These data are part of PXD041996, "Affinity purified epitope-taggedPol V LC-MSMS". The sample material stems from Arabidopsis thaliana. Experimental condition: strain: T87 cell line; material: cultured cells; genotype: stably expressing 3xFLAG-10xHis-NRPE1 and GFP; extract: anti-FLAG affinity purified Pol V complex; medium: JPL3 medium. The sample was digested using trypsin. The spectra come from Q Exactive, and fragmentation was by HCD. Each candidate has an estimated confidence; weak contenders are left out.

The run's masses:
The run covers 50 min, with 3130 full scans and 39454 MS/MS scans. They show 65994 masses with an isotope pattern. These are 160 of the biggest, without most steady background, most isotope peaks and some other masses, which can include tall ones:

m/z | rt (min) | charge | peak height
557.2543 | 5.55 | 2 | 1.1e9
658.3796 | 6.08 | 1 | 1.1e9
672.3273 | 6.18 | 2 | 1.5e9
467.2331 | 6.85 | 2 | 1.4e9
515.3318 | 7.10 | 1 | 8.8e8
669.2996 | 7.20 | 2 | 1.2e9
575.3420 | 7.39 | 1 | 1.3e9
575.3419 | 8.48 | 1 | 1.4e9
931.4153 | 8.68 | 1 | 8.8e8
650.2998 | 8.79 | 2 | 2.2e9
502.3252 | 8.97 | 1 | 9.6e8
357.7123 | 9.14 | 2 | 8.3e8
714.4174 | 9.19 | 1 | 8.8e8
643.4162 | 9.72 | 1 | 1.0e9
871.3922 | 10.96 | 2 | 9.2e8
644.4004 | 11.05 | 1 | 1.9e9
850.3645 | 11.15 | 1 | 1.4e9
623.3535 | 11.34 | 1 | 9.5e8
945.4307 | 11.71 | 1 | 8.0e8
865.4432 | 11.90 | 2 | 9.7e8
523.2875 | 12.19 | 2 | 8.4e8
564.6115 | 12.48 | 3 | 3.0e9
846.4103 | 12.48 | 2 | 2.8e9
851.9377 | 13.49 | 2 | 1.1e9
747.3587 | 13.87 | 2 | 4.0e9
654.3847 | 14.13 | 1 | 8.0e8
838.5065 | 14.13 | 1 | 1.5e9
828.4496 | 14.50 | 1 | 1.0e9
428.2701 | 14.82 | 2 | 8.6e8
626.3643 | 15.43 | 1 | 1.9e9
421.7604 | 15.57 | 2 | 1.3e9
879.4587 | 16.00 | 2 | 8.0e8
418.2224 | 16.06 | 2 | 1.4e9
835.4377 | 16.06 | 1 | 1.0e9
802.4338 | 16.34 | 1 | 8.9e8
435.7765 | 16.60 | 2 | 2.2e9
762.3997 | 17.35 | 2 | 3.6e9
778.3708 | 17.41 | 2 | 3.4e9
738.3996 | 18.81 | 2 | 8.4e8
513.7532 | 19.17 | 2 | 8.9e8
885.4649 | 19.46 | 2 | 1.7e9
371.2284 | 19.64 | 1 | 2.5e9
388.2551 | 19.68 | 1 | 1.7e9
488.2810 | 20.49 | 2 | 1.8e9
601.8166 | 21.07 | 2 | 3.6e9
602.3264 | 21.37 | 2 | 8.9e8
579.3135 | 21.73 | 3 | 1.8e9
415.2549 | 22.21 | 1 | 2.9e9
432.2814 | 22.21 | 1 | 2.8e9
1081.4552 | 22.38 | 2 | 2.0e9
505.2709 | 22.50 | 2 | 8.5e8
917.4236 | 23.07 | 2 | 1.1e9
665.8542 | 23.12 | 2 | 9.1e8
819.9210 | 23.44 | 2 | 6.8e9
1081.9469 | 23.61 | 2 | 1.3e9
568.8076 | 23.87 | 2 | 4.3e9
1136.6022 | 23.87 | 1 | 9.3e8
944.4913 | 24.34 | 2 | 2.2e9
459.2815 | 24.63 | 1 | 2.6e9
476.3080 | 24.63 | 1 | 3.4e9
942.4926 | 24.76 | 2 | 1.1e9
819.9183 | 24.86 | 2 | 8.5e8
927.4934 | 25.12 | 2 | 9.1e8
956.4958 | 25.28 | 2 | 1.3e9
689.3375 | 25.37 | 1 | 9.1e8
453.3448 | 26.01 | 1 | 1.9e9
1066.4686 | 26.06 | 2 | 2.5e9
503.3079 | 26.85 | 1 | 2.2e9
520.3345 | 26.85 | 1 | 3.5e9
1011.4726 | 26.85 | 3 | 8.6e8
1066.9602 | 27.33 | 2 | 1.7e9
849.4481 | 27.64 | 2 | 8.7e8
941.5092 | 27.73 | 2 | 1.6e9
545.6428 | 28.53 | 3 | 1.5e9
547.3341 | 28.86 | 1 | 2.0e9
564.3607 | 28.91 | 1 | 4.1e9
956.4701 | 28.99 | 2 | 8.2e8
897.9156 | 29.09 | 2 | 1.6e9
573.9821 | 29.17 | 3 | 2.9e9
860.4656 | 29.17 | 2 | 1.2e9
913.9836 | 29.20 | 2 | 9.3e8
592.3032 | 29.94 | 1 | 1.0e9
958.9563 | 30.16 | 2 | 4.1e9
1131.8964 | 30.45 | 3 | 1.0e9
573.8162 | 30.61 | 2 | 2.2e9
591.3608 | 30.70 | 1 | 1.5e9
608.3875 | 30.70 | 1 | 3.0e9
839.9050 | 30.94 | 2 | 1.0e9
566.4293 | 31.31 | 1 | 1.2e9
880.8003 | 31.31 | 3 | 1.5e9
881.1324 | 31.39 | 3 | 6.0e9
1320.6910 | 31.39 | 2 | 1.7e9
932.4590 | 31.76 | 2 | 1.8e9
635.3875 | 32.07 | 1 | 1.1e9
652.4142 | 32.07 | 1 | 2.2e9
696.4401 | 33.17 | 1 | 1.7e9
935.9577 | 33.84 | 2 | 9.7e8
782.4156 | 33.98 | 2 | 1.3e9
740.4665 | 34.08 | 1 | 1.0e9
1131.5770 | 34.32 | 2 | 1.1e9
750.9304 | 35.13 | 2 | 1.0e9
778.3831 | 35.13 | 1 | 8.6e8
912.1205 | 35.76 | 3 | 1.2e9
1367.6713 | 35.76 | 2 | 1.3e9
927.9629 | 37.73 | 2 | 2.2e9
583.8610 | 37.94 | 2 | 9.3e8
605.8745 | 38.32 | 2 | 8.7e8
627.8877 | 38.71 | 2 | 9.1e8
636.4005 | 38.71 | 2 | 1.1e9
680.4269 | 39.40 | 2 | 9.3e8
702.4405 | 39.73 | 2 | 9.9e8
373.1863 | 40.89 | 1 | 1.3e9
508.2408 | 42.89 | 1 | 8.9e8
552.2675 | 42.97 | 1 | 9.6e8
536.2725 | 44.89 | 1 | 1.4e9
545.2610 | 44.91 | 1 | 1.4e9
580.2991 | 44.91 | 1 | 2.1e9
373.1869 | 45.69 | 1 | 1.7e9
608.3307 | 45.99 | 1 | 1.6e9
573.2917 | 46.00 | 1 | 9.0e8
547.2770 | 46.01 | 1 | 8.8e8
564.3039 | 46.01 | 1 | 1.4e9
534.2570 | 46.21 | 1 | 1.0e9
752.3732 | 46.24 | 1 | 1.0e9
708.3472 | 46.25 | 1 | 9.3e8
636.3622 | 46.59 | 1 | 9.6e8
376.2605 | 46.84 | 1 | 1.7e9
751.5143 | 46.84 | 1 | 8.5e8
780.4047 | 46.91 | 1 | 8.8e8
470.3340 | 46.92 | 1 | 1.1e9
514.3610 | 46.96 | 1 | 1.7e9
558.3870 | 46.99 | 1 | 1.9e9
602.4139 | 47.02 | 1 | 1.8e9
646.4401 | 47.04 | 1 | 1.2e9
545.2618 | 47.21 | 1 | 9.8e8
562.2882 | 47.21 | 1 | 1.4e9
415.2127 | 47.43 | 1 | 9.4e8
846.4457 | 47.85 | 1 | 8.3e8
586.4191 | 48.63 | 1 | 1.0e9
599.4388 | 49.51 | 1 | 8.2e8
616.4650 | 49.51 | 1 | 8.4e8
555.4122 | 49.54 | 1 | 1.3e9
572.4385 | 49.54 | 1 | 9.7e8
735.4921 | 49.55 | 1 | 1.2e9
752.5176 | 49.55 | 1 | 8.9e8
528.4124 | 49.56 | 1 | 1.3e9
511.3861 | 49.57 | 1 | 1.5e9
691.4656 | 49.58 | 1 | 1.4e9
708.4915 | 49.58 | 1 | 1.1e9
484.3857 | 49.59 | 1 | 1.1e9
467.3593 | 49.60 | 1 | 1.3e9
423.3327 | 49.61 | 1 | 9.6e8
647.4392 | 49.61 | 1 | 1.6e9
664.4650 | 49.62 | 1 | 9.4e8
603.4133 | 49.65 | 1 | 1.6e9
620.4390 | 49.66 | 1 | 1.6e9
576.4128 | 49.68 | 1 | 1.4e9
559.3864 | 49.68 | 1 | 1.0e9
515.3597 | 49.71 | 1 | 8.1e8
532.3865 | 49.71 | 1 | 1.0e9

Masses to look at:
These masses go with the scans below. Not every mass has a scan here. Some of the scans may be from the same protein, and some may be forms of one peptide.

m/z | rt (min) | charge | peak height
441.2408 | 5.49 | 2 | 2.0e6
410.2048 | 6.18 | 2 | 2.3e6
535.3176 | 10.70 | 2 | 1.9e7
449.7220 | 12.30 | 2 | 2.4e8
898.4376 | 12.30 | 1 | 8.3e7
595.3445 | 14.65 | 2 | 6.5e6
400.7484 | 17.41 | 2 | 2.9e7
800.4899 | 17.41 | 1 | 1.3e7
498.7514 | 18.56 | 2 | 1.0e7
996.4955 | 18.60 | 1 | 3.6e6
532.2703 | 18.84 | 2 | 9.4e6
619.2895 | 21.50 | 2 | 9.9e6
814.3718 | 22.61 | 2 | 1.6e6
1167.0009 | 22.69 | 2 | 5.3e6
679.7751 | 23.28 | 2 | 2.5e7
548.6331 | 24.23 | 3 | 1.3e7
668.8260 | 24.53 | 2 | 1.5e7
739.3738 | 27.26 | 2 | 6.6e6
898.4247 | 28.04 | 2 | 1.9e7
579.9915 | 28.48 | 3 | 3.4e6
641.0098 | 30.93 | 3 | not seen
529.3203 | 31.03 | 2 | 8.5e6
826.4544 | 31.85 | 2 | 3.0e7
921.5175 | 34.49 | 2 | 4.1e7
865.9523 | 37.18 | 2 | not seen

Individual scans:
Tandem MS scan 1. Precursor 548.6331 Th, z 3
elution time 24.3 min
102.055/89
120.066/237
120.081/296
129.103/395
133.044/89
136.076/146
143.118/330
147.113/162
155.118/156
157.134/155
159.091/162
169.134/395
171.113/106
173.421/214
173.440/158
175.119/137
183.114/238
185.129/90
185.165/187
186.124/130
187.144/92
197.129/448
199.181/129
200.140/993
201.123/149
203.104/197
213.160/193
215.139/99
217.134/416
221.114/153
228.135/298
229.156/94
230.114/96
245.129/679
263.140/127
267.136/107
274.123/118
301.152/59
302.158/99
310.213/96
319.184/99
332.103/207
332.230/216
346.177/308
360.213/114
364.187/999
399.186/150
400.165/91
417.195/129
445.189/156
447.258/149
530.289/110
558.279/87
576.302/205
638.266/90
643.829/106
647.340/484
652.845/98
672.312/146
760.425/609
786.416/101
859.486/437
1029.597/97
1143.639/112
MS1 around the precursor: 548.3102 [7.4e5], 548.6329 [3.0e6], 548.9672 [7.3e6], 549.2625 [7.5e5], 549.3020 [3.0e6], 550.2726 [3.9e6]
Match: NLIC[Carbamidomethyl]NGLVLAEDGKK [99%]
Peak assignments:
102.055/89 Imm-E
120.066/237 n/a
120.081/296 n/a
129.103/395 y1-H2O
133.044/89 Imm-C(cam)
136.076/146 n/a
143.118/330 n/a
147.113/162 y1
155.118/156 n/a
157.134/155 n/a
159.091/162 n/a
169.134/395 n/a
171.113/106 n/a
173.421/214 n/a
173.440/158 n/a
175.119/137 n/a
183.114/238 n/a
185.129/90 n/a
185.165/187 n/a
186.124/130 n/a
187.144/92 n/a
197.129/448 n/a
199.181/129 n/a
200.140/993 a2
201.123/149 n/a
203.104/197 n/a
213.160/193 n/a
215.139/99 n/a
217.134/416 n/a
221.114/153 n/a
228.135/298 b2
229.156/94 n/a
230.114/96 n/a
245.129/679 n/a
263.140/127 n/a
267.136/107 n/a
274.123/118 n/a
301.152/59 DGK internal
302.158/99 n/a
310.213/96 n/a
319.184/99 n/a
332.103/207 C[Carbamidomethyl]NG internal
332.230/216 y3
346.177/308 n/a
360.213/114 n/a
364.187/999 n/a
399.186/150 n/a
400.165/91 n/a
417.195/129 n/a
445.189/156 IC[Carbamidomethyl]NG internal
447.258/149 y4
530.289/110 n/a
558.279/87 y5-H2O
576.302/205 y5
638.266/90 n/a
643.829/106 y12-NH3++
647.340/484 y6
652.845/98 n/a
672.312/146 b6
760.425/609 y7
786.416/101 n/a
859.486/437 y8
1029.597/97 y10
1143.639/112 y11

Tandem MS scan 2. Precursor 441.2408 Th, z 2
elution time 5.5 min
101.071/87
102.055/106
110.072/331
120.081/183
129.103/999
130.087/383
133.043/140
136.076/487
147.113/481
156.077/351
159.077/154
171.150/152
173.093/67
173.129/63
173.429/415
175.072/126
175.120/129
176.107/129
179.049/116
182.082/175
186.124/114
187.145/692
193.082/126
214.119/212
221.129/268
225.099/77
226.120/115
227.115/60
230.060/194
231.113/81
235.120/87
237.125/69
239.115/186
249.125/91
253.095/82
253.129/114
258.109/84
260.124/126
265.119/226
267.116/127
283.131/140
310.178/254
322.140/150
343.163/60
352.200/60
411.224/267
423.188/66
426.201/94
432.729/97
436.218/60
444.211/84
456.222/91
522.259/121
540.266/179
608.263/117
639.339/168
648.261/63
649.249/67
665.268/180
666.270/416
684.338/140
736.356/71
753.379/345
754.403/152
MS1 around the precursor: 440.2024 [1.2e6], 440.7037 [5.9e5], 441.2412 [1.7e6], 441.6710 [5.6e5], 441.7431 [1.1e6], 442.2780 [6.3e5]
Match: KNVETYK [99%]
Peak assignments:
101.071/87 n/a
102.055/106 Imm-E
110.072/331 n/a
120.081/183 n/a
129.103/999 y1-H2O
130.087/383 y1-NH3
133.043/140 n/a
136.076/487 Imm-Y
147.113/481 y1
156.077/351 n/a
159.077/154 n/a
171.150/152 n/a
173.093/67 n/a
173.129/63 n/a
173.429/415 n/a
175.072/126 n/a
175.120/129 n/a
176.107/129 n/a
179.049/116 n/a
182.082/175 n/a
186.124/114 n/a
187.145/692 n/a
193.082/126 n/a
214.119/212 n/a
221.129/268 n/a
225.099/77 n/a
226.120/115 b2-NH3
227.115/60 n/a
230.060/194 n/a
231.113/81 n/a
235.120/87 n/a
237.125/69 n/a
239.115/186 n/a
249.125/91 n/a
253.095/82 n/a
253.129/114 n/a
258.109/84 n/a
260.124/126 n/a
265.119/226 n/a
267.116/127 n/a
283.131/140 n/a
310.178/254 y2
322.140/150 n/a
343.163/60 NVE internal
352.200/60 n/a
411.224/267 y3
423.188/66 n/a
426.201/94 n/a
432.729/97 prec-NH3++
436.218/60 n/a
444.211/84 NVET internal
456.222/91 n/a
522.259/121 y4-H2O
540.266/179 y4
608.263/117 n/a
639.339/168 y5
648.261/63 n/a
649.249/67 n/a
665.268/180 n/a
666.270/416 n/a
684.338/140 n/a
736.356/71 y6-NH3
753.379/345 y6
754.403/152 n/a

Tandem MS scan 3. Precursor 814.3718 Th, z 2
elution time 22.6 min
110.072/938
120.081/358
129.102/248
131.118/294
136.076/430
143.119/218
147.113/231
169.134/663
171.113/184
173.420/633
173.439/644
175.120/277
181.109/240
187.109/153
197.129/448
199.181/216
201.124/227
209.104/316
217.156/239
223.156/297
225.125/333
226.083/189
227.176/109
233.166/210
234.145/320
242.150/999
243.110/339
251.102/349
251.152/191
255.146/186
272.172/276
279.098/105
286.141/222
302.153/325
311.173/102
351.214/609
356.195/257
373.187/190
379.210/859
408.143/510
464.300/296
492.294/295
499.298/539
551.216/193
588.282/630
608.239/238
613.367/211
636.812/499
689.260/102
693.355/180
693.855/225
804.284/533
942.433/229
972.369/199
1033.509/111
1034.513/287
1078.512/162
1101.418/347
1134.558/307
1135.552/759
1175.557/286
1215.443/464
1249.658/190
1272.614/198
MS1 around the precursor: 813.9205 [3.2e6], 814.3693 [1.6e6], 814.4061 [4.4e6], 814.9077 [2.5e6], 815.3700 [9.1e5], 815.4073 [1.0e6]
Match: DYESGHDPAENPVVV [99%]
Peak assignments:
110.072/938 Imm-H
120.081/358 n/a
129.102/248 n/a
131.118/294 n/a
136.076/430 Imm-Y
143.119/218 n/a
147.113/231 n/a
169.134/663 n/a
171.113/184 n/a
173.420/633 n/a
173.439/644 n/a
175.120/277 n/a
181.109/240 n/a
187.109/153 n/a
197.129/448 n/a
199.181/216 n/a
201.124/227 n/a
209.104/316 n/a
217.156/239 y2
223.156/297 n/a
225.125/333 n/a
226.083/189 n/a
227.176/109 n/a
233.166/210 n/a
234.145/320 n/a
242.150/999 n/a
243.110/339 n/a
251.102/349 a2
251.152/191 n/a
255.146/186 n/a
272.172/276 n/a
279.098/105 b2
286.141/222 n/a
302.153/325 n/a
311.173/102 NPV internal
351.214/609 n/a
356.195/257 n/a
373.187/190 n/a
379.210/859 n/a
408.143/510 b3
464.300/296 n/a
492.294/295 n/a
499.298/539 n/a
551.216/193 b10++
588.282/630 n/a
608.239/238 b11++
613.367/211 n/a
636.812/499 n/a
689.260/102 b6
693.355/180 n/a
693.855/225 n/a
804.284/533 b7
942.433/229 n/a
972.369/199 b9
1033.509/111 n/a
1034.513/287 n/a
1078.512/162 n/a
1101.418/347 b10
1134.558/307 n/a
1135.552/759 n/a
1175.557/286 n/a
1215.443/464 b11
1249.658/190 n/a
1272.614/198 n/a

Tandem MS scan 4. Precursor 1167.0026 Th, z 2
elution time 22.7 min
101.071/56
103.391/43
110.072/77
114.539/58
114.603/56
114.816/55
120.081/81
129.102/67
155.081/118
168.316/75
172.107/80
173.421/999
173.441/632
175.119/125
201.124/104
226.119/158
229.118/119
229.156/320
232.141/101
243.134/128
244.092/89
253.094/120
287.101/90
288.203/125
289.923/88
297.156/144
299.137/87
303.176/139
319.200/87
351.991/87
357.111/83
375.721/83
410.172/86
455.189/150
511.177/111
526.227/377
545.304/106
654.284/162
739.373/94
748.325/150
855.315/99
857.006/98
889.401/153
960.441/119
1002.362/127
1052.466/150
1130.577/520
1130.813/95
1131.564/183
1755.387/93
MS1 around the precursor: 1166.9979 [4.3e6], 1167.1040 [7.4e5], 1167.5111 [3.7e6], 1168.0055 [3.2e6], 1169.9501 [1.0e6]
Match: GGDPGAAGAEEGEFGAAGGDDLEAGR [90%]
Peak assignments:
101.071/56 n/a
103.391/43 n/a
110.072/77 n/a
114.539/58 n/a
114.603/56 n/a
114.816/55 n/a
120.081/81 Imm-F
129.102/67 n/a
155.081/118 n/a
168.316/75 n/a
172.107/80 n/a
173.421/999 n/a
173.441/632 n/a
175.119/125 y1
201.124/104 n/a
226.119/158 PGA internal
229.118/119 n/a
229.156/320 n/a
232.141/101 y2
243.134/128 n/a
244.092/89 n/a
253.094/120 n/a
287.101/90 n/a
288.203/125 n/a
289.923/88 n/a
297.156/144 PGAA internal
299.137/87 n/a
303.176/139 y3
319.200/87 n/a
351.991/87 n/a
357.111/83 n/a
375.721/83 n/a
410.172/86 n/a
455.189/150 b6
511.177/111 n/a
526.227/377 b7
545.304/106 y5
654.284/162 b9
739.373/94 n/a
748.325/150 n/a
855.315/99 n/a
857.006/98 n/a
889.401/153 y9
960.441/119 y10
1002.362/127 n/a
1052.466/150 y23++
1130.577/520 n/a
1130.813/95 n/a
1131.564/183 n/a
1755.387/93 n/a

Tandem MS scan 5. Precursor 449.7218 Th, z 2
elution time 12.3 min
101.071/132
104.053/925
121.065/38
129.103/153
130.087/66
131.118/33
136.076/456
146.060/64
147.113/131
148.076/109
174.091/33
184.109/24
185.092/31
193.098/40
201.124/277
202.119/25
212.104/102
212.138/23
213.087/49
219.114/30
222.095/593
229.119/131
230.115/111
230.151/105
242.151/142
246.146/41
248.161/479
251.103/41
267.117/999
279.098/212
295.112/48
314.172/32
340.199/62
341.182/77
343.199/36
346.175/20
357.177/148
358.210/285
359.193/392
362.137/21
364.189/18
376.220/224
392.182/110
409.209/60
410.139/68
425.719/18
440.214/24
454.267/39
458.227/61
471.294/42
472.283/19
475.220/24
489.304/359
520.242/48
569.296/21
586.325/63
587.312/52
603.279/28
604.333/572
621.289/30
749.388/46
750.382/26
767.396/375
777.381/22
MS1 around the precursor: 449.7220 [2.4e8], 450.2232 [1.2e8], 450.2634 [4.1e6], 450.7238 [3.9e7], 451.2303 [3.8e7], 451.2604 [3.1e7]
Match: MYDIQTK [99%]
Peak assignments:
101.071/132 Imm-Q
104.053/925 Imm-M
121.065/38 n/a
129.103/153 y1-H2O
130.087/66 y1-NH3
131.118/33 n/a
136.076/456 Imm-Y
146.060/64 n/a
147.113/131 y1
148.076/109 n/a
174.091/33 n/a
184.109/24 n/a
185.092/31 n/a
193.098/40 n/a
201.124/277 DI-CO internal
202.119/25 QT-CO internal
212.104/102 QT-H2O internal
212.138/23 n/a
213.087/49 n/a
219.114/30 n/a
222.095/593 n/a
229.119/131 DI internal
230.115/111 QT internal
230.151/105 y2-H2O
242.151/142 IQ internal
246.146/41 n/a
248.161/479 y2
251.103/41 YD-CO internal
267.117/999 a2
279.098/212 YD internal
295.112/48 b2
314.172/32 n/a
340.199/62 n/a
341.182/77 n/a
343.199/36 IQT internal
346.175/20 n/a
357.177/148 DIQ internal
358.210/285 y3-H2O
359.193/392 y3-NH3
362.137/21 n/a
364.189/18 n/a
376.220/224 y3
392.182/110 YDI internal
409.209/60 n/a
410.139/68 b3
425.719/18 n/a
440.214/24 n/a
454.267/39 n/a
458.227/61 DIQT internal
471.294/42 y4-H2O
472.283/19 n/a
475.220/24 n/a
489.304/359 y4
520.242/48 YDIQ internal
569.296/21 n/a
586.325/63 y5-H2O
587.312/52 n/a
603.279/28 n/a
604.333/572 y5
621.289/30 n/a
749.388/46 y6-H2O
750.382/26 n/a
767.396/375 y6
777.381/22 n/a

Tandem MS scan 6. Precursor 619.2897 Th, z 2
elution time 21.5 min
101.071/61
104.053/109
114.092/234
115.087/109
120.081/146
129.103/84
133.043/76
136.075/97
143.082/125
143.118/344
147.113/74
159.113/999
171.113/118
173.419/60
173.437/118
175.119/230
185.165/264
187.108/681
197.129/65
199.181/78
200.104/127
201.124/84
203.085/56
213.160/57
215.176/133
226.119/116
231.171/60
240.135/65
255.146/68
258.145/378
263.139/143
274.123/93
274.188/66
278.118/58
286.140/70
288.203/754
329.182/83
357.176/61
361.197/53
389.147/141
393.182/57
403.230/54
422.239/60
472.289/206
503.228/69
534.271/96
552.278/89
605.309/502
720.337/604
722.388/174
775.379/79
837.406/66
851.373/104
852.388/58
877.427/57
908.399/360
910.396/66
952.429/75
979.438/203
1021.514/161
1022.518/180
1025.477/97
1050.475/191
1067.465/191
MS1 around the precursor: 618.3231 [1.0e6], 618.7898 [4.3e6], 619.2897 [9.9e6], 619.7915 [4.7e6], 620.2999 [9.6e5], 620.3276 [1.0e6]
Match: AVDDDGLFTER [90%]
Peak assignments:
101.071/61 n/a
104.053/109 n/a
114.092/234 n/a
115.087/109 n/a
120.081/146 Imm-F
129.103/84 n/a
133.043/76 n/a
136.075/97 n/a
143.082/125 n/a
143.118/344 a2
147.113/74 n/a
159.113/999 n/a
171.113/118 b2
173.419/60 n/a
173.437/118 n/a
175.119/230 y1
185.165/264 n/a
187.108/681 n/a
197.129/65 n/a
199.181/78 n/a
200.104/127 n/a
201.124/84 n/a
203.085/56 n/a
213.160/57 n/a
215.176/133 n/a
226.119/116 n/a
231.171/60 n/a
240.135/65 n/a
255.146/68 n/a
258.145/378 a3
263.139/143 n/a
274.123/93 n/a
274.188/66 n/a
278.118/58 n/a
286.140/70 b3
288.203/754 n/a
329.182/83 n/a
357.176/61 n/a
361.197/53 n/a
389.147/141 n/a
393.182/57 n/a
403.230/54 n/a
422.239/60 n/a
472.289/206 n/a
503.228/69 n/a
534.271/96 y4-H2O
552.278/89 y4
605.309/502 n/a
720.337/604 n/a
722.388/174 y6
775.379/79 n/a
837.406/66 y7
851.373/104 n/a
852.388/58 n/a
877.427/57 n/a
908.399/360 n/a
910.396/66 n/a
952.429/75 y8
979.438/203 n/a
1021.514/161 n/a
1022.518/180 n/a
1025.477/97 n/a
1050.475/191 n/a
1067.465/191 y9

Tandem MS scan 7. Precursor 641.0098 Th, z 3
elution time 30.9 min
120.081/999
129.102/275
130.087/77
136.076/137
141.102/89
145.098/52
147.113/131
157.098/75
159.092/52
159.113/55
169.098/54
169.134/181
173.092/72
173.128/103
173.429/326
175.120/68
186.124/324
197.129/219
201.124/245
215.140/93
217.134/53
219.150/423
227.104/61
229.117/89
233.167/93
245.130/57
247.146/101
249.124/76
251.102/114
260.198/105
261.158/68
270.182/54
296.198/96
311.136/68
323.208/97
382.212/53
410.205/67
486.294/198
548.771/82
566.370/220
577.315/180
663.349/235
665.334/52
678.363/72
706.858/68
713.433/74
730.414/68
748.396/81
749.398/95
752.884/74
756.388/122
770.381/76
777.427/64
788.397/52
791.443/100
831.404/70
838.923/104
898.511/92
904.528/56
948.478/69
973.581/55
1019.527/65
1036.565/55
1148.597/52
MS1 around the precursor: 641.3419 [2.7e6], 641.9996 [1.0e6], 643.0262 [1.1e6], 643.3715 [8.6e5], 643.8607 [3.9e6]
Match: NVPVVTYEDIKPYIDR [95%]
Peak assignments:
120.081/999 n/a
129.102/275 n/a
130.087/77 n/a
136.076/137 Imm-Y
141.102/89 n/a
145.098/52 n/a
147.113/131 n/a
157.098/75 n/a
159.092/52 n/a
159.113/55 n/a
169.098/54 n/a
169.134/181 n/a
173.092/72 n/a
173.128/103 n/a
173.429/326 n/a
175.120/68 y1
186.124/324 a2
197.129/219 n/a
201.124/245 n/a
215.140/93 n/a
217.134/53 n/a
219.150/423 n/a
227.104/61 n/a
229.117/89 n/a
233.167/93 n/a
245.130/57 n/a
247.146/101 n/a
249.124/76 n/a
251.102/114 n/a
260.198/105 n/a
261.158/68 n/a
270.182/54 n/a
296.198/96 n/a
311.136/68 n/a
323.208/97 n/a
382.212/53 n/a
410.205/67 n/a
486.294/198 n/a
548.771/82 n/a
566.370/220 n/a
577.315/180 n/a
663.349/235 y5
665.334/52 n/a
678.363/72 b12++
706.858/68 y11++
713.433/74 n/a
730.414/68 n/a
748.396/81 n/a
749.398/95 n/a
752.884/74 n/a
756.388/122 y12++
770.381/76 n/a
777.427/64 n/a
788.397/52 n/a
791.443/100 y6
831.404/70 n/a
838.923/104 n/a
898.511/92 n/a
904.528/56 y7
948.478/69 n/a
973.581/55 n/a
1019.527/65 n/a
1036.565/55 n/a
1148.597/52 y9

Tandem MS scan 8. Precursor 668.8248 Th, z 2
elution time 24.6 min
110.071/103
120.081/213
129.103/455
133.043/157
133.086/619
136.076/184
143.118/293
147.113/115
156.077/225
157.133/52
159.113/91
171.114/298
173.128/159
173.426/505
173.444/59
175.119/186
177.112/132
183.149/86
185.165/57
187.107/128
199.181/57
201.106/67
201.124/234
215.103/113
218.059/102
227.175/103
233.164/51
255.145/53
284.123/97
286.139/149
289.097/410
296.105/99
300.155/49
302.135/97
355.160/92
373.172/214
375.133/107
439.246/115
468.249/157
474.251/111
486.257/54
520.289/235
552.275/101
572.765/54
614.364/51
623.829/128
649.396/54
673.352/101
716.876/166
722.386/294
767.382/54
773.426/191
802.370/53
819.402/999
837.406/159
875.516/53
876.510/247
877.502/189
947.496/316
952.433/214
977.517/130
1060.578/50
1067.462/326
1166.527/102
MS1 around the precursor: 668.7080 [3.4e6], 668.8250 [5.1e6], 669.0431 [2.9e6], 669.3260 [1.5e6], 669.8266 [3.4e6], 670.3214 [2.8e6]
Compared with scan 6, the neutral mass is about 99.07 Da heavier. The peaks in common include scan 6's y1, y4, y6, y7, y8 and y9.
Match: VAVDDDGLFTER [99%]
Peak assignments:
110.071/103 n/a
120.081/213 Imm-F
129.103/455 n/a
133.043/157 n/a
133.086/619 n/a
136.076/184 n/a
143.118/293 a2
147.113/115 n/a
156.077/225 n/a
157.133/52 n/a
159.113/91 n/a
171.114/298 b2
173.128/159 n/a
173.426/505 n/a
173.444/59 n/a
175.119/186 y1
177.112/132 n/a
183.149/86 n/a
185.165/57 n/a
187.107/128 n/a
199.181/57 n/a
201.106/67 n/a
201.124/234 n/a
215.103/113 n/a
218.059/102 n/a
227.175/103 n/a
233.164/51 n/a
255.145/53 n/a
284.123/97 n/a
286.139/149 AVD internal
289.097/410 n/a
296.105/99 n/a
300.155/49 n/a
302.135/97 n/a
355.160/92 n/a
373.172/214 n/a
375.133/107 n/a
439.246/115 n/a
468.249/157 n/a
474.251/111 n/a
486.257/54 n/a
520.289/235 n/a
552.275/101 y4
572.765/54 n/a
614.364/51 n/a
623.829/128 n/a
649.396/54 n/a
673.352/101 n/a
716.876/166 n/a
722.386/294 y6
767.382/54 n/a
773.426/191 n/a
802.370/53 n/a
819.402/999 y7-H2O
837.406/159 y7
875.516/53 n/a
876.510/247 n/a
877.502/189 n/a
947.496/316 n/a
952.433/214 y8
977.517/130 n/a
1060.578/50 n/a
1067.462/326 y9
1166.527/102 y10

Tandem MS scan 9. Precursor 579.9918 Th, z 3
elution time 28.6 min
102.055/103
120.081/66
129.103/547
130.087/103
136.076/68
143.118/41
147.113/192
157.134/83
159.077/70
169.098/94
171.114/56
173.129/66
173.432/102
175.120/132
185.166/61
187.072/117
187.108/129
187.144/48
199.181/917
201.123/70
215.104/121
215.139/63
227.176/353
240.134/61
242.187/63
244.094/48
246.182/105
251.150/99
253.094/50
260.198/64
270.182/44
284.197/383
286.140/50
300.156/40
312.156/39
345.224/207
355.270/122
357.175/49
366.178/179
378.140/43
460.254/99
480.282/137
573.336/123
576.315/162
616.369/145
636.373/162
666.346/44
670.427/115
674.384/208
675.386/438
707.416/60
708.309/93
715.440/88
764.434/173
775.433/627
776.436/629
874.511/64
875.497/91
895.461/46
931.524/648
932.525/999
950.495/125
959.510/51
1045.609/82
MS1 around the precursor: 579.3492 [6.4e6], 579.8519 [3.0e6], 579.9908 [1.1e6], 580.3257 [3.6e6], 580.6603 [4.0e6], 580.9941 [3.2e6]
Match: IHDPIVLGEGAGVGYLK [99%]
Peak assignments:
102.055/103 Imm-E
120.081/66 n/a
129.103/547 y1-H2O
130.087/103 y1-NH3
136.076/68 Imm-Y
143.118/41 n/a
147.113/192 y1
157.134/83 n/a
159.077/70 n/a
169.098/94 n/a
171.114/56 n/a
173.129/66 n/a
173.432/102 n/a
175.120/132 n/a
185.166/61 n/a
187.072/117 n/a
187.108/129 n/a
187.144/48 n/a
199.181/917 n/a
201.123/70 n/a
215.104/121 n/a
215.139/63 n/a
227.176/353 n/a
240.134/61 n/a
242.187/63 y2-H2O
244.094/48 n/a
246.182/105 n/a
251.150/99 b2
253.094/50 n/a
260.198/64 y2
270.182/44 n/a
284.197/383 n/a
286.140/50 n/a
300.156/40 n/a
312.156/39 n/a
345.224/207 n/a
355.270/122 n/a
357.175/49 n/a
366.178/179 b3
378.140/43 n/a
460.254/99 n/a
480.282/137 y4
573.336/123 n/a
576.315/162 b5
616.369/145 n/a
636.373/162 y6
666.346/44 n/a
670.427/115 n/a
674.384/208 n/a
675.386/438 b6
707.416/60 y7
708.309/93 n/a
715.440/88 n/a
764.434/173 y8
775.433/627 n/a
776.436/629 n/a
874.511/64 n/a
875.497/91 n/a
895.461/46 n/a
931.524/648 n/a
932.525/999 n/a
950.495/125 y10
959.510/51 n/a
1045.609/82 n/a

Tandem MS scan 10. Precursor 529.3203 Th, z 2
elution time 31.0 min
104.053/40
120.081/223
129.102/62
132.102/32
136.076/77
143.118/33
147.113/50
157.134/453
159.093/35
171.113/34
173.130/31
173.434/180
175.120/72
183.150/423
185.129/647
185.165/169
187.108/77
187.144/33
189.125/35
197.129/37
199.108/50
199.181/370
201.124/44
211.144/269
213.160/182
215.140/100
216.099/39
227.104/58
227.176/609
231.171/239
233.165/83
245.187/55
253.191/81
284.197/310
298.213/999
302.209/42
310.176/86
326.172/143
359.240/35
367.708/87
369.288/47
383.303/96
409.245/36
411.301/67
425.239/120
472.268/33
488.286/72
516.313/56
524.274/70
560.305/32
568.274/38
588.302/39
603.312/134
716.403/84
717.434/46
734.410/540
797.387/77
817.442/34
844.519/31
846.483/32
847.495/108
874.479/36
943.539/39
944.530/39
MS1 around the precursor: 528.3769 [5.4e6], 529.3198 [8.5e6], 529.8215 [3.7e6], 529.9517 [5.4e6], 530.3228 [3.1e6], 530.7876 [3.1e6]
Match: LPLPIDVYK [99%]
Peak assignments:
104.053/40 n/a
120.081/223 n/a
129.102/62 y1-H2O
132.102/32 n/a
136.076/77 Imm-Y
143.118/33 n/a
147.113/50 y1
157.134/453 n/a
159.093/35 n/a
171.113/34 n/a
173.130/31 n/a
173.434/180 n/a
175.120/72 n/a
183.150/423 a2
185.129/647 n/a
185.165/169 n/a
187.108/77 n/a
187.144/33 n/a
189.125/35 n/a
197.129/37 n/a
199.108/50 n/a
199.181/370 n/a
201.124/44 n/a
211.144/269 b2
213.160/182 n/a
215.140/100 n/a
216.099/39 n/a
227.104/58 n/a
227.176/609 n/a
231.171/239 n/a
233.165/83 n/a
245.187/55 n/a
253.191/81 n/a
284.197/310 n/a
298.213/999 n/a
302.209/42 n/a
310.176/86 y2
326.172/143 PID internal
359.240/35 n/a
367.708/87 y6++
369.288/47 n/a
383.303/96 n/a
409.245/36 y3
411.301/67 n/a
425.239/120 PIDV internal
472.268/33 n/a
488.286/72 n/a
516.313/56 n/a
524.274/70 y4
560.305/32 n/a
568.274/38 n/a
588.302/39 PIDVY internal
603.312/134 n/a
716.403/84 y6-H2O
717.434/46 n/a
734.410/540 y6
797.387/77 n/a
817.442/34 n/a
844.519/31 n/a
846.483/32 n/a
847.495/108 y7
874.479/36 n/a
943.539/39 n/a
944.530/39 n/a

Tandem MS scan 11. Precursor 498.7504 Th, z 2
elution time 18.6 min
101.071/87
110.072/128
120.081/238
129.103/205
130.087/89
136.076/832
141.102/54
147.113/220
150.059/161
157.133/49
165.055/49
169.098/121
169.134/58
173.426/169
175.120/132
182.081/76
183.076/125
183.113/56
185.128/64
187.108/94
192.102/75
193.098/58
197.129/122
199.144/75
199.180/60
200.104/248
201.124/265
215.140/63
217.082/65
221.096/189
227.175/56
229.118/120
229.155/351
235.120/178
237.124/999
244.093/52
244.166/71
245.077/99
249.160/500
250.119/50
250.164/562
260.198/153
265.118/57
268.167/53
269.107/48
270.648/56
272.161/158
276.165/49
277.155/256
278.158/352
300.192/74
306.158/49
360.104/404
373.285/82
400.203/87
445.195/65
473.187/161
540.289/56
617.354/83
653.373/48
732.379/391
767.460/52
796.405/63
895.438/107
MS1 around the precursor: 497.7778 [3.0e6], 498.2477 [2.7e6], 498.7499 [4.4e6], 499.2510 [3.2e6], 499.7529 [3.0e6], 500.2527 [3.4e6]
Match: TYDEDLLK [85%]; alternatively TYEDDLLK [15%]
Peak assignments for the leading candidate:
101.071/87 n/a
110.072/128 n/a
120.081/238 n/a
129.103/205 y1-H2O
130.087/89 y1-NH3
136.076/832 Imm-Y
141.102/54 n/a
147.113/220 y1
150.059/161 n/a
157.133/49 n/a
165.055/49 n/a
169.098/121 n/a
169.134/58 n/a
173.426/169 n/a
175.120/132 n/a
182.081/76 n/a
183.076/125 n/a
183.113/56 n/a
185.128/64 n/a
187.108/94 n/a
192.102/75 n/a
193.098/58 n/a
197.129/122 n/a
199.144/75 n/a
199.180/60 n/a
200.104/248 n/a
201.124/265 n/a
215.140/63 n/a
217.082/65 n/a
221.096/189 n/a
227.175/56 n/a
229.118/120 n/a
229.155/351 n/a
235.120/178 n/a
237.124/999 a2
244.093/52 n/a
244.166/71 n/a
245.077/99 n/a
249.160/500 n/a
250.119/50 n/a
250.164/562 n/a
260.198/153 y2
265.118/57 b2
268.167/53 n/a
269.107/48 n/a
270.648/56 n/a
272.161/158 n/a
276.165/49 n/a
277.155/256 n/a
278.158/352 n/a
300.192/74 n/a
306.158/49 n/a
360.104/404 DED internal
373.285/82 y3
400.203/87 n/a
445.195/65 n/a
473.187/161 DEDL internal
540.289/56 n/a
617.354/83 y5
653.373/48 n/a
732.379/391 y6
767.460/52 n/a
796.405/63 n/a
895.438/107 y7

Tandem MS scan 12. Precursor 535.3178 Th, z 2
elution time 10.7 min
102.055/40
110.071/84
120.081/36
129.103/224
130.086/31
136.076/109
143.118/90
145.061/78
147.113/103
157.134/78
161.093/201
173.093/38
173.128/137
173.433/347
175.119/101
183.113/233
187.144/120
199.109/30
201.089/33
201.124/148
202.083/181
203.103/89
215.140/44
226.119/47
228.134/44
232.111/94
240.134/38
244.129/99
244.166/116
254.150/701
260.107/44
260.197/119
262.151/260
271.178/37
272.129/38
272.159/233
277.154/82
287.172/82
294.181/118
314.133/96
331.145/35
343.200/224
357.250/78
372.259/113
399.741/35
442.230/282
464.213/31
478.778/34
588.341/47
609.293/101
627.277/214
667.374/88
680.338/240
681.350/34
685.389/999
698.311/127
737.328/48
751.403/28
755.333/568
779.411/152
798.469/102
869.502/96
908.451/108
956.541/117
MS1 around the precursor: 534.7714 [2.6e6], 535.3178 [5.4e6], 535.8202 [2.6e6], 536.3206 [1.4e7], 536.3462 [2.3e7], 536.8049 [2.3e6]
Match: LSALPTDKPK [99%]
Peak assignments:
102.055/40 n/a
110.071/84 n/a
120.081/36 n/a
129.103/224 y1-H2O
130.086/31 y1-NH3
136.076/109 n/a
143.118/90 n/a
145.061/78 n/a
147.113/103 y1
157.134/78 n/a
161.093/201 n/a
173.093/38 n/a
173.128/137 a2
173.433/347 n/a
175.119/101 n/a
183.113/233 b2-H2O
187.144/120 n/a
199.109/30 PT internal
201.089/33 n/a
201.124/148 b2
202.083/181 n/a
203.103/89 n/a
215.140/44 n/a
226.119/47 n/a
228.134/44 n/a
232.111/94 n/a
240.134/38 n/a
244.129/99 DK internal
244.166/116 y2
254.150/701 b3-H2O
260.107/44 n/a
260.197/119 n/a
262.151/260 n/a
271.178/37 n/a
272.129/38 n/a
272.159/233 b3
277.154/82 n/a
287.172/82 n/a
294.181/118 n/a
314.133/96 PTD internal
331.145/35 n/a
343.200/224 y6++
357.250/78 n/a
372.259/113 y3
399.741/35 y7++
442.230/282 PTDK internal
464.213/31 n/a
478.778/34 y9++
588.341/47 y5
609.293/101 n/a
627.277/214 n/a
667.374/88 y6-H2O
680.338/240 n/a
681.350/34 n/a
685.389/999 y6
698.311/127 n/a
737.328/48 n/a
751.403/28 n/a
755.333/568 n/a
779.411/152 n/a
798.469/102 y7
869.502/96 y8
908.451/108 n/a
956.541/117 y9

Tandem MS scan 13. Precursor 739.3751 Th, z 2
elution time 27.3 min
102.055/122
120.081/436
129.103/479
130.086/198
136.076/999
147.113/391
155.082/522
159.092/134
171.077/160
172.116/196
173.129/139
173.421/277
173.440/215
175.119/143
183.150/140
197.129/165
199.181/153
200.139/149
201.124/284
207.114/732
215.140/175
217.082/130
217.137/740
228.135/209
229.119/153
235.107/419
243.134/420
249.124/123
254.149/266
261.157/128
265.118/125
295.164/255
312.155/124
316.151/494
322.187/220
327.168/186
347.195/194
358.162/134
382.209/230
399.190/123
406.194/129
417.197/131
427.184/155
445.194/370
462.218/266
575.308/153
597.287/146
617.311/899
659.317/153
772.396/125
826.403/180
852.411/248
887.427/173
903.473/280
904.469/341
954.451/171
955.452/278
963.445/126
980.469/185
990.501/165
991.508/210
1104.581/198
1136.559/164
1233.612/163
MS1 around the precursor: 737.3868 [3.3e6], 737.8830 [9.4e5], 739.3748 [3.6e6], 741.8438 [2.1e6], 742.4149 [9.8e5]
Match: MIPGVQNYIDAEK [98%]
Peak assignments:
102.055/122 Imm-E
120.081/436 n/a
129.103/479 y1-H2O
130.086/198 y1-NH3
136.076/999 Imm-Y
147.113/391 y1
155.082/522 n/a
159.092/134 n/a
171.077/160 n/a
172.116/196 n/a
173.129/139 n/a
173.421/277 n/a
173.440/215 n/a
175.119/143 n/a
183.150/140 n/a
197.129/165 n/a
199.181/153 n/a
200.139/149 n/a
201.124/284 n/a
207.114/732 n/a
215.140/175 n/a
217.082/130 n/a
217.137/740 a2
228.135/209 n/a
229.119/153 n/a
235.107/419 n/a
243.134/420 n/a
249.124/123 n/a
254.149/266 PGV internal
261.157/128 n/a
265.118/125 n/a
295.164/255 n/a
312.155/124 n/a
316.151/494 n/a
322.187/220 n/a
327.168/186 n/a
347.195/194 y3
358.162/134 n/a
382.209/230 PGVQ internal
399.190/123 n/a
406.194/129 n/a
417.197/131 n/a
427.184/155 n/a
445.194/370 y4-NH3
462.218/266 y4
575.308/153 y5
597.287/146 n/a
617.311/899 y11++
659.317/153 PGVQNY internal
772.396/125 n/a
826.403/180 n/a
852.411/248 y7
887.427/173 n/a
903.473/280 n/a
904.469/341 n/a
954.451/171 n/a
955.452/278 n/a
963.445/126 y8-NH3
980.469/185 y8
990.501/165 n/a
991.508/210 n/a
1104.581/198 n/a
1136.559/164 y10
1233.612/163 y11

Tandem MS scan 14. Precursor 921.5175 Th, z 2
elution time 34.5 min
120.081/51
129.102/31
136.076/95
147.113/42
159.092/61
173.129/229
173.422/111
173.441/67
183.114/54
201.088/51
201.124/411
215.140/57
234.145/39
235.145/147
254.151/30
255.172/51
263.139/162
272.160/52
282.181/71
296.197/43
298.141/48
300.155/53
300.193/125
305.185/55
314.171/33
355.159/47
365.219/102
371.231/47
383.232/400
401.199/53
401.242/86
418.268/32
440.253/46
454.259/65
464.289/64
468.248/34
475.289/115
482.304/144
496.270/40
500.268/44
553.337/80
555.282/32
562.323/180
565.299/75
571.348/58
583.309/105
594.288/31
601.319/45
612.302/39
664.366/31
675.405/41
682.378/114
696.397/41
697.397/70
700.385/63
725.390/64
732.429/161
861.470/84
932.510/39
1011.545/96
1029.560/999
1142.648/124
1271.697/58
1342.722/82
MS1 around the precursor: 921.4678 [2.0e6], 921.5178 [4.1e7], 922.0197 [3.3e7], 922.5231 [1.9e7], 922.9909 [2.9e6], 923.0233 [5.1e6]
Match: SLVTVAEIPAEGLSGLGTK [99%]
Peak assignments:
120.081/51 n/a
129.102/31 y1-H2O
136.076/95 n/a
147.113/42 y1
159.092/61 n/a
173.129/229 a2
173.422/111 n/a
173.441/67 n/a
183.114/54 b2-H2O
201.088/51 AE internal
201.124/411 b2
215.140/57 n/a
234.145/39 n/a
235.145/147 n/a
254.151/30 TVA-H2O internal
255.172/51 n/a
263.139/162 n/a
272.160/52 TVA internal
282.181/71 b3-H2O
296.197/43 n/a
298.141/48 PAE internal
300.155/53 VAE internal
300.193/125 b3
305.185/55 y3
314.171/33 AEI internal
355.159/47 n/a
365.219/102 n/a
371.231/47 VTVA internal
383.232/400 b4-H2O
401.199/53 n/a
401.242/86 b4
418.268/32 y4
440.253/46 n/a
454.259/65 n/a
464.289/64 n/a
468.248/34 PAEGL internal
475.289/115 y5
482.304/144 b5-H2O
496.270/40 n/a
500.268/44 n/a
553.337/80 b6-H2O
555.282/32 PAEGLS internal
562.323/180 y6
565.299/75 n/a
571.348/58 b6
583.309/105 n/a
594.288/31 n/a
601.319/45 n/a
612.302/39 n/a
664.366/31 n/a
675.405/41 y7
682.378/114 b7-H2O
696.397/41 n/a
697.397/70 n/a
700.385/63 b7
725.390/64 n/a
732.429/161 y8
861.470/84 y9
932.510/39 y10
1011.545/96 y11-H2O
1029.560/999 y11
1142.648/124 y12
1271.697/58 y13
1342.722/82 y14

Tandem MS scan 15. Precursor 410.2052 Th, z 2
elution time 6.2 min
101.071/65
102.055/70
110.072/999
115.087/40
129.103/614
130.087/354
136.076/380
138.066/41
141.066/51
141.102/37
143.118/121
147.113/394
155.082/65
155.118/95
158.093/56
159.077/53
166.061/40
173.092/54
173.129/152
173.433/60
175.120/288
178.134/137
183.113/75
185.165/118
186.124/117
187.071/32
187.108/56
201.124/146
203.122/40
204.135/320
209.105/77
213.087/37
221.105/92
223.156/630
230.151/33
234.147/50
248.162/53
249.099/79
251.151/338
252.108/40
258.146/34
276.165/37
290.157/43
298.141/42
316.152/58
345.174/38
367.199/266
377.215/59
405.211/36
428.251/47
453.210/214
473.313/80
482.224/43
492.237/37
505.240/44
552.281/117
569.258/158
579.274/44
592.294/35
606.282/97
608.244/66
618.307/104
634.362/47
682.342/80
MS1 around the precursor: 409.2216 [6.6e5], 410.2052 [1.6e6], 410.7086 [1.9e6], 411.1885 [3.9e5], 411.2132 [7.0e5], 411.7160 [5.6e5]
Match: HISDYGK [99%]
Peak assignments:
101.071/65 n/a
102.055/70 n/a
110.072/999 Imm-H
115.087/40 n/a
129.103/614 y1-H2O
130.087/354 y1-NH3
136.076/380 Imm-Y
138.066/41 n/a
141.066/51 n/a
141.102/37 n/a
143.118/121 n/a
147.113/394 y1
155.082/65 n/a
155.118/95 n/a
158.093/56 n/a
159.077/53 n/a
166.061/40 n/a
173.092/54 n/a
173.129/152 IS-CO internal
173.433/60 n/a
175.120/288 n/a
178.134/137 n/a
183.113/75 IS-H2O internal
185.165/118 n/a
186.124/117 y2-H2O
187.071/32 n/a
187.108/56 y2-NH3
201.124/146 IS internal
203.122/40 n/a
204.135/320 y2
209.105/77 n/a
213.087/37 n/a
221.105/92 n/a
223.156/630 a2
230.151/33 n/a
234.147/50 n/a
248.162/53 n/a
249.099/79 n/a
251.151/338 b2
252.108/40 n/a
258.146/34 n/a
276.165/37 n/a
290.157/43 n/a
298.141/42 ISD-H2O internal
316.152/58 ISD internal
345.174/38 n/a
367.199/266 y3
377.215/59 n/a
405.211/36 n/a
428.251/47 n/a
453.210/214 b4
473.313/80 n/a
482.224/43 y4
492.237/37 n/a
505.240/44 n/a
552.281/117 n/a
569.258/158 y5
579.274/44 n/a
592.294/35 n/a
606.282/97 n/a
608.244/66 n/a
618.307/104 n/a
634.362/47 n/a
682.342/80 y6

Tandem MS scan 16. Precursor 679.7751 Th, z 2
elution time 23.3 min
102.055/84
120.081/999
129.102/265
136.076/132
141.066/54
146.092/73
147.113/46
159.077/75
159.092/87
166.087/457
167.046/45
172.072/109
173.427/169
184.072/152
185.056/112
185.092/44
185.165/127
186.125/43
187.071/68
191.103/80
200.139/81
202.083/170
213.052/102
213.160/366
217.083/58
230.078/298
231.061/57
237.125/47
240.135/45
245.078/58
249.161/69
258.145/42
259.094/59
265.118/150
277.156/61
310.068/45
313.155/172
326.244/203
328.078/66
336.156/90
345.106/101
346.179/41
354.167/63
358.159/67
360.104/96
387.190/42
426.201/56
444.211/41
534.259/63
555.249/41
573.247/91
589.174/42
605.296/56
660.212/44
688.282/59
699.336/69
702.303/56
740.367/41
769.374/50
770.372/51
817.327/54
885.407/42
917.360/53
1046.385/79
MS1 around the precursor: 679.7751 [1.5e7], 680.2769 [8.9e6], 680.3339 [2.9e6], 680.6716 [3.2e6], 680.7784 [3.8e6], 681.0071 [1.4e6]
Match: NDDEDAKEEFF [99%]
Peak assignments:
102.055/84 Imm-E
120.081/999 Imm-F
129.102/265 n/a
136.076/132 n/a
141.066/54 n/a
146.092/73 n/a
147.113/46 n/a
159.077/75 DA-CO internal
159.092/87 n/a
166.087/457 y1
167.046/45 n/a
172.072/109 n/a
173.427/169 n/a
184.072/152 n/a
185.056/112 n/a
185.092/44 n/a
185.165/127 n/a
186.125/43 n/a
187.071/68 DA internal
191.103/80 n/a
200.139/81 AK internal
202.083/170 a2
213.052/102 b2-NH3
213.160/366 n/a
217.083/58 DE-CO internal
230.078/298 b2
231.061/57 DD internal
237.125/47 n/a
240.135/45 KE-H2O internal
245.078/58 DE internal
249.161/69 n/a
258.145/42 KE internal
259.094/59 EE internal
265.118/150 n/a
277.156/61 n/a
310.068/45 n/a
313.155/172 y2
326.244/203 n/a
328.078/66 b3-NH3
336.156/90 n/a
345.106/101 b3
346.179/41 n/a
354.167/63 n/a
358.159/67 n/a
360.104/96 DDE internal
387.190/42 KEE internal
426.201/56 n/a
444.211/41 EDAK internal
534.259/63 KEEF internal
555.249/41 n/a
573.247/91 n/a
589.174/42 b5
605.296/56 n/a
660.212/44 b6
688.282/59 n/a
699.336/69 y5
702.303/56 n/a
740.367/41 n/a
769.374/50 n/a
770.372/51 y6
817.327/54 n/a
885.407/42 y7
917.360/53 n/a
1046.385/79 b9

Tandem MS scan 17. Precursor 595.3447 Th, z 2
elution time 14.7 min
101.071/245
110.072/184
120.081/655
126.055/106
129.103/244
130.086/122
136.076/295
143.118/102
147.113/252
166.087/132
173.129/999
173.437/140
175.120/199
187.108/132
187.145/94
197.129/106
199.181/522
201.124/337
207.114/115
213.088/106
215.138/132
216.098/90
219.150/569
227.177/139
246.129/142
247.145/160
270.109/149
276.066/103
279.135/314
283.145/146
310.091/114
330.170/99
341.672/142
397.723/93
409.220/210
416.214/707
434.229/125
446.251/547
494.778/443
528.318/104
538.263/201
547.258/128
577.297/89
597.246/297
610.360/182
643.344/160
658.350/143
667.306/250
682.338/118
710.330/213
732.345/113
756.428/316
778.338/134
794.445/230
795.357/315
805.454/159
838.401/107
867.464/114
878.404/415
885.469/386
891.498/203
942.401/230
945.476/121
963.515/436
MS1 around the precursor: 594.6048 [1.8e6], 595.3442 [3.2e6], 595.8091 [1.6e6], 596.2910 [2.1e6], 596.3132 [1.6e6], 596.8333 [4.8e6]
Match: ILGTGTSQSVVK [45%]
Peak assignments:
101.071/245 Imm-Q
110.072/184 n/a
120.081/655 n/a
126.055/106 n/a
129.103/244 y1-H2O
130.086/122 y1-NH3
136.076/295 n/a
143.118/102 n/a
147.113/252 y1
166.087/132 n/a
173.129/999 n/a
173.437/140 n/a
175.120/199 n/a
187.108/132 n/a
187.145/94 n/a
197.129/106 n/a
199.181/522 a2
201.124/337 n/a
207.114/115 n/a
213.088/106 n/a
215.138/132 n/a
216.098/90 n/a
219.150/569 n/a
227.177/139 b2
246.129/142 n/a
247.145/160 n/a
270.109/149 n/a
276.066/103 n/a
279.135/314 n/a
283.145/146 n/a
310.091/114 n/a
330.170/99 n/a
341.672/142 n/a
397.723/93 n/a
409.220/210 n/a
416.214/707 n/a
434.229/125 n/a
446.251/547 n/a
494.778/443 n/a
528.318/104 n/a
538.263/201 n/a
547.258/128 n/a
577.297/89 n/a
597.246/297 n/a
610.360/182 n/a
643.344/160 n/a
658.350/143 n/a
667.306/250 n/a
682.338/118 n/a
710.330/213 n/a
732.345/113 n/a
756.428/316 n/a
778.338/134 n/a
794.445/230 n/a
795.357/315 n/a
805.454/159 y8
838.401/107 n/a
867.464/114 n/a
878.404/415 n/a
885.469/386 n/a
891.498/203 n/a
942.401/230 n/a
945.476/121 n/a
963.515/436 y10

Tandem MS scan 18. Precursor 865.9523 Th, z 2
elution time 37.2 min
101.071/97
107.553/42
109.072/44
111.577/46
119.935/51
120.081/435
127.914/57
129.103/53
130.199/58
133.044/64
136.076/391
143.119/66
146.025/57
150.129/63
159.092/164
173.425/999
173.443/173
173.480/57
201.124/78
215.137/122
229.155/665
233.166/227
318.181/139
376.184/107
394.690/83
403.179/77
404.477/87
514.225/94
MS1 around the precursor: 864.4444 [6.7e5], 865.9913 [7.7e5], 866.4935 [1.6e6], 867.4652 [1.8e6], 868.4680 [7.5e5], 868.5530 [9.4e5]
Match: none found

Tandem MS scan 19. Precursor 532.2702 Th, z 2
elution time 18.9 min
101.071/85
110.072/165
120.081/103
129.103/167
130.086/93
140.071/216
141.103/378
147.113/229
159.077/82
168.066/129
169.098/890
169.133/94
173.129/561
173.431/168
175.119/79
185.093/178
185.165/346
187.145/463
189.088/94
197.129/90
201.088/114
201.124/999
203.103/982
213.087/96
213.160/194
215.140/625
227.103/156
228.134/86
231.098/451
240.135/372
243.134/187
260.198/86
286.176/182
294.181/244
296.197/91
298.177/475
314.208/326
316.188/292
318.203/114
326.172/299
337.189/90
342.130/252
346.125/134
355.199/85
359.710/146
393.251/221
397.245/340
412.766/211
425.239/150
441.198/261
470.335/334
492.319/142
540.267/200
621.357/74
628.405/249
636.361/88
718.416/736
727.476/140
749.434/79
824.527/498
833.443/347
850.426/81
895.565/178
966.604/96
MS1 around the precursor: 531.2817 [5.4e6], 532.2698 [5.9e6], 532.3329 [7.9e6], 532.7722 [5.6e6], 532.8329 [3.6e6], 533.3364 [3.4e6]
Match: TEDPEVVFK [99%]
Peak assignments:
101.071/85 n/a
110.072/165 n/a
120.081/103 Imm-F
129.103/167 y1-H2O
130.086/93 y1-NH3
140.071/216 n/a
141.103/378 n/a
147.113/229 y1
159.077/82 n/a
168.066/129 n/a
169.098/890 n/a
169.133/94 n/a
173.129/561 n/a
173.431/168 n/a
175.119/79 n/a
185.093/178 n/a
185.165/346 n/a
187.145/463 n/a
189.088/94 n/a
197.129/90 n/a
201.088/114 n/a
201.124/999 n/a
203.103/982 a2
213.087/96 b2-H2O
213.160/194 n/a
215.140/625 n/a
227.103/156 n/a
228.134/86 n/a
231.098/451 b2
240.135/372 n/a
243.134/187 n/a
260.198/86 n/a
286.176/182 n/a
294.181/244 y2
296.197/91 n/a
298.177/475 n/a
314.208/326 n/a
316.188/292 n/a
318.203/114 n/a
326.172/299 PEV internal
337.189/90 n/a
342.130/252 EDP internal
346.125/134 b3
355.199/85 n/a
359.710/146 y6++
393.251/221 y3
397.245/340 n/a
412.766/211 n/a
425.239/150 PEVV internal
441.198/261 DPEV internal
470.335/334 n/a
492.319/142 y4
540.267/200 n/a
621.357/74 y5
628.405/249 n/a
636.361/88 n/a
718.416/736 y6
727.476/140 n/a
749.434/79 n/a
824.527/498 n/a
833.443/347 y7
850.426/81 n/a
895.565/178 n/a
966.604/96 n/a

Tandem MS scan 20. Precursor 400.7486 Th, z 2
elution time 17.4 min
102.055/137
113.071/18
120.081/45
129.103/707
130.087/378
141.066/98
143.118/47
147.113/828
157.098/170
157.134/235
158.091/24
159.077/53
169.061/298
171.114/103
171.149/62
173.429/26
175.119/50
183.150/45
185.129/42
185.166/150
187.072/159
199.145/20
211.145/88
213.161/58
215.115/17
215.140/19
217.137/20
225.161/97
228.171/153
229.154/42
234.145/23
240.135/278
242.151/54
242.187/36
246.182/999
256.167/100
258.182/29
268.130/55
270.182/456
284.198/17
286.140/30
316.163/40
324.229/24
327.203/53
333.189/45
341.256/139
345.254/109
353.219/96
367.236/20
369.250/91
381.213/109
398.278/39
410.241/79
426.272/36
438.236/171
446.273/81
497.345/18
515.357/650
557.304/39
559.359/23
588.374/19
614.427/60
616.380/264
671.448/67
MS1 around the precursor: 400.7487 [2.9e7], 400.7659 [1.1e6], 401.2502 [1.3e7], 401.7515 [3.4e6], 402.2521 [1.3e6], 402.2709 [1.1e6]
Match: EGVLGVVK [99%]
Peak assignments:
102.055/137 a1
113.071/18 n/a
120.081/45 n/a
129.103/707 y1-H2O
130.087/378 y1-NH3
141.066/98 n/a
143.118/47 LG-CO internal
147.113/828 y1
157.098/170 GV internal
157.134/235 n/a
158.091/24 n/a
159.077/53 a2
169.061/298 b2-H2O
171.114/103 LG internal
171.149/62 VV-CO internal
173.429/26 n/a
175.119/50 n/a
183.150/45 n/a
185.129/42 n/a
185.166/150 VL-CO internal
187.072/159 b2
199.145/20 VV internal
211.145/88 n/a
213.161/58 VL internal
215.115/17 n/a
215.140/19 n/a
217.137/20 n/a
225.161/97 n/a
228.171/153 y2-H2O
229.154/42 y2-NH3
234.145/23 n/a
240.135/278 n/a
242.151/54 n/a
242.187/36 n/a
246.182/999 y2
256.167/100 GVV internal
258.182/29 y5++
268.130/55 b3-H2O
270.182/456 GVL internal
284.198/17 n/a
286.140/30 b3
316.163/40 n/a
324.229/24 n/a
327.203/53 GVLG internal
333.189/45 n/a
341.256/139 n/a
345.254/109 y3
353.219/96 n/a
367.236/20 n/a
369.250/91 VLGV internal
381.213/109 b4-H2O
398.278/39 n/a
410.241/79 n/a
426.272/36 n/a
438.236/171 b5-H2O
446.273/81 n/a
497.345/18 n/a
515.357/650 y5
557.304/39 n/a
559.359/23 n/a
588.374/19 n/a
614.427/60 y6
616.380/264 n/a
671.448/67 y7

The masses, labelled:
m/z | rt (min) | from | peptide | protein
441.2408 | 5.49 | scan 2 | KNVETYK | At1g07790 (or a close relative)
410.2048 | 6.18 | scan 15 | HISDYGK | PRP19B (or a close relative)
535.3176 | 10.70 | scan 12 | LSALPTDKPK | At4g10320
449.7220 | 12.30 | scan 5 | MYDIQTK | RPL23AA (or a close relative)
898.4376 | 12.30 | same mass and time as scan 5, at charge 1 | MYDIQTK | RPL23AA (or a close relative)
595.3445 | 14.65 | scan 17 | ILGTGTSQSVVK (only a guess) | PRP19B, if the peptide is right
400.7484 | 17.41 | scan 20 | EGVLGVVK | At4g10320
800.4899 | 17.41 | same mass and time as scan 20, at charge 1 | EGVLGVVK | At4g10320
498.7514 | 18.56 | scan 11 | TYDEDLLK | Auxin-responsive GH3 family protein (A0A178UKT2)
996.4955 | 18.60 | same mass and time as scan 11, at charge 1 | TYDEDLLK | Auxin-responsive GH3 family protein (A0A178UKT2)
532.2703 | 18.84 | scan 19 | TEDPEVVFK | NOC4
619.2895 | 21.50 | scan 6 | AVDDDGLFTER | At4g10320
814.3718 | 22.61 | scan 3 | DYESGHDPAENPVVV | Auxin-responsive GH3 family protein (A0A178UKT2)
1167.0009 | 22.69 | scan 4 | GGDPGAAGAEEGEFGAAGGDDLEAGR | Small ribosomal subunit protein mS29 (A0A654EAI6)
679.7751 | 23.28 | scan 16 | NDDEDAKEEFF | RPL31C (or a close relative)
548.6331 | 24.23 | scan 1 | NLIC[Carbamidomethyl]NGLVLAEDGKK | At4g10320
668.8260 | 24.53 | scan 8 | VAVDDDGLFTER | At4g10320
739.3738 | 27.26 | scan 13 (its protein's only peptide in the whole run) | MIPGVQNYIDAEK | DPL1 (rests on one peptide)
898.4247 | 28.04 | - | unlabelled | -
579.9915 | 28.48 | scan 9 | IHDPIVLGEGAGVGYLK | Small ribosomal subunit protein mS29 (A0A654EAI6)
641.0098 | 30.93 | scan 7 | NVPVVTYEDIKPYIDR | Auxin-responsive GH3 family protein (A0A178UKT2)
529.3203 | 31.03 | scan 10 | LPLPIDVYK | NOC4
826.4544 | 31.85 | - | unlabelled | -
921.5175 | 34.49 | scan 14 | SLVTVAEIPAEGLSGLGTK | RPL31C (or a close relative)
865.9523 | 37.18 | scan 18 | unlabelled | -

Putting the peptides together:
- Scans 1, 6, 8, 12 and 20: 5 peptides of Isoleucine--tRNA ligase, cytoplasmic (At4g10320, F4JLM5). These scans cover residues 265-274, 380-391, 618-632 and 675-682 of its 1190 residues.
- Scans 3, 7 and 11: 3 peptides of Auxin-responsive GH3 family protein (AXX17_At5g12780, A0A178UKT2). These scans cover residues 139-154, 443-457 and 516-523 of its 672 residues.
- Scans 4 and 9: 2 peptides of Small ribosomal subunit protein mS29 (At1g16870, A0A654EAI6). These scans cover residues 76-101 and 289-305 of its 480 residues.
- Scans 10 and 19: 2 peptides of Protein NUCLEOLAR COMPLEX ASSOCIATED 4 (NOC4, F4IMH3). These scans cover residues 83-91 and 291-299 of its 577 residues.
- Scans 14 and 16: 2 peptides of Large ribosomal subunit protein eL31x (RPL31C, P51420). These scans cover residues 84-113 of its 119 residues. Each could also come from a close relative.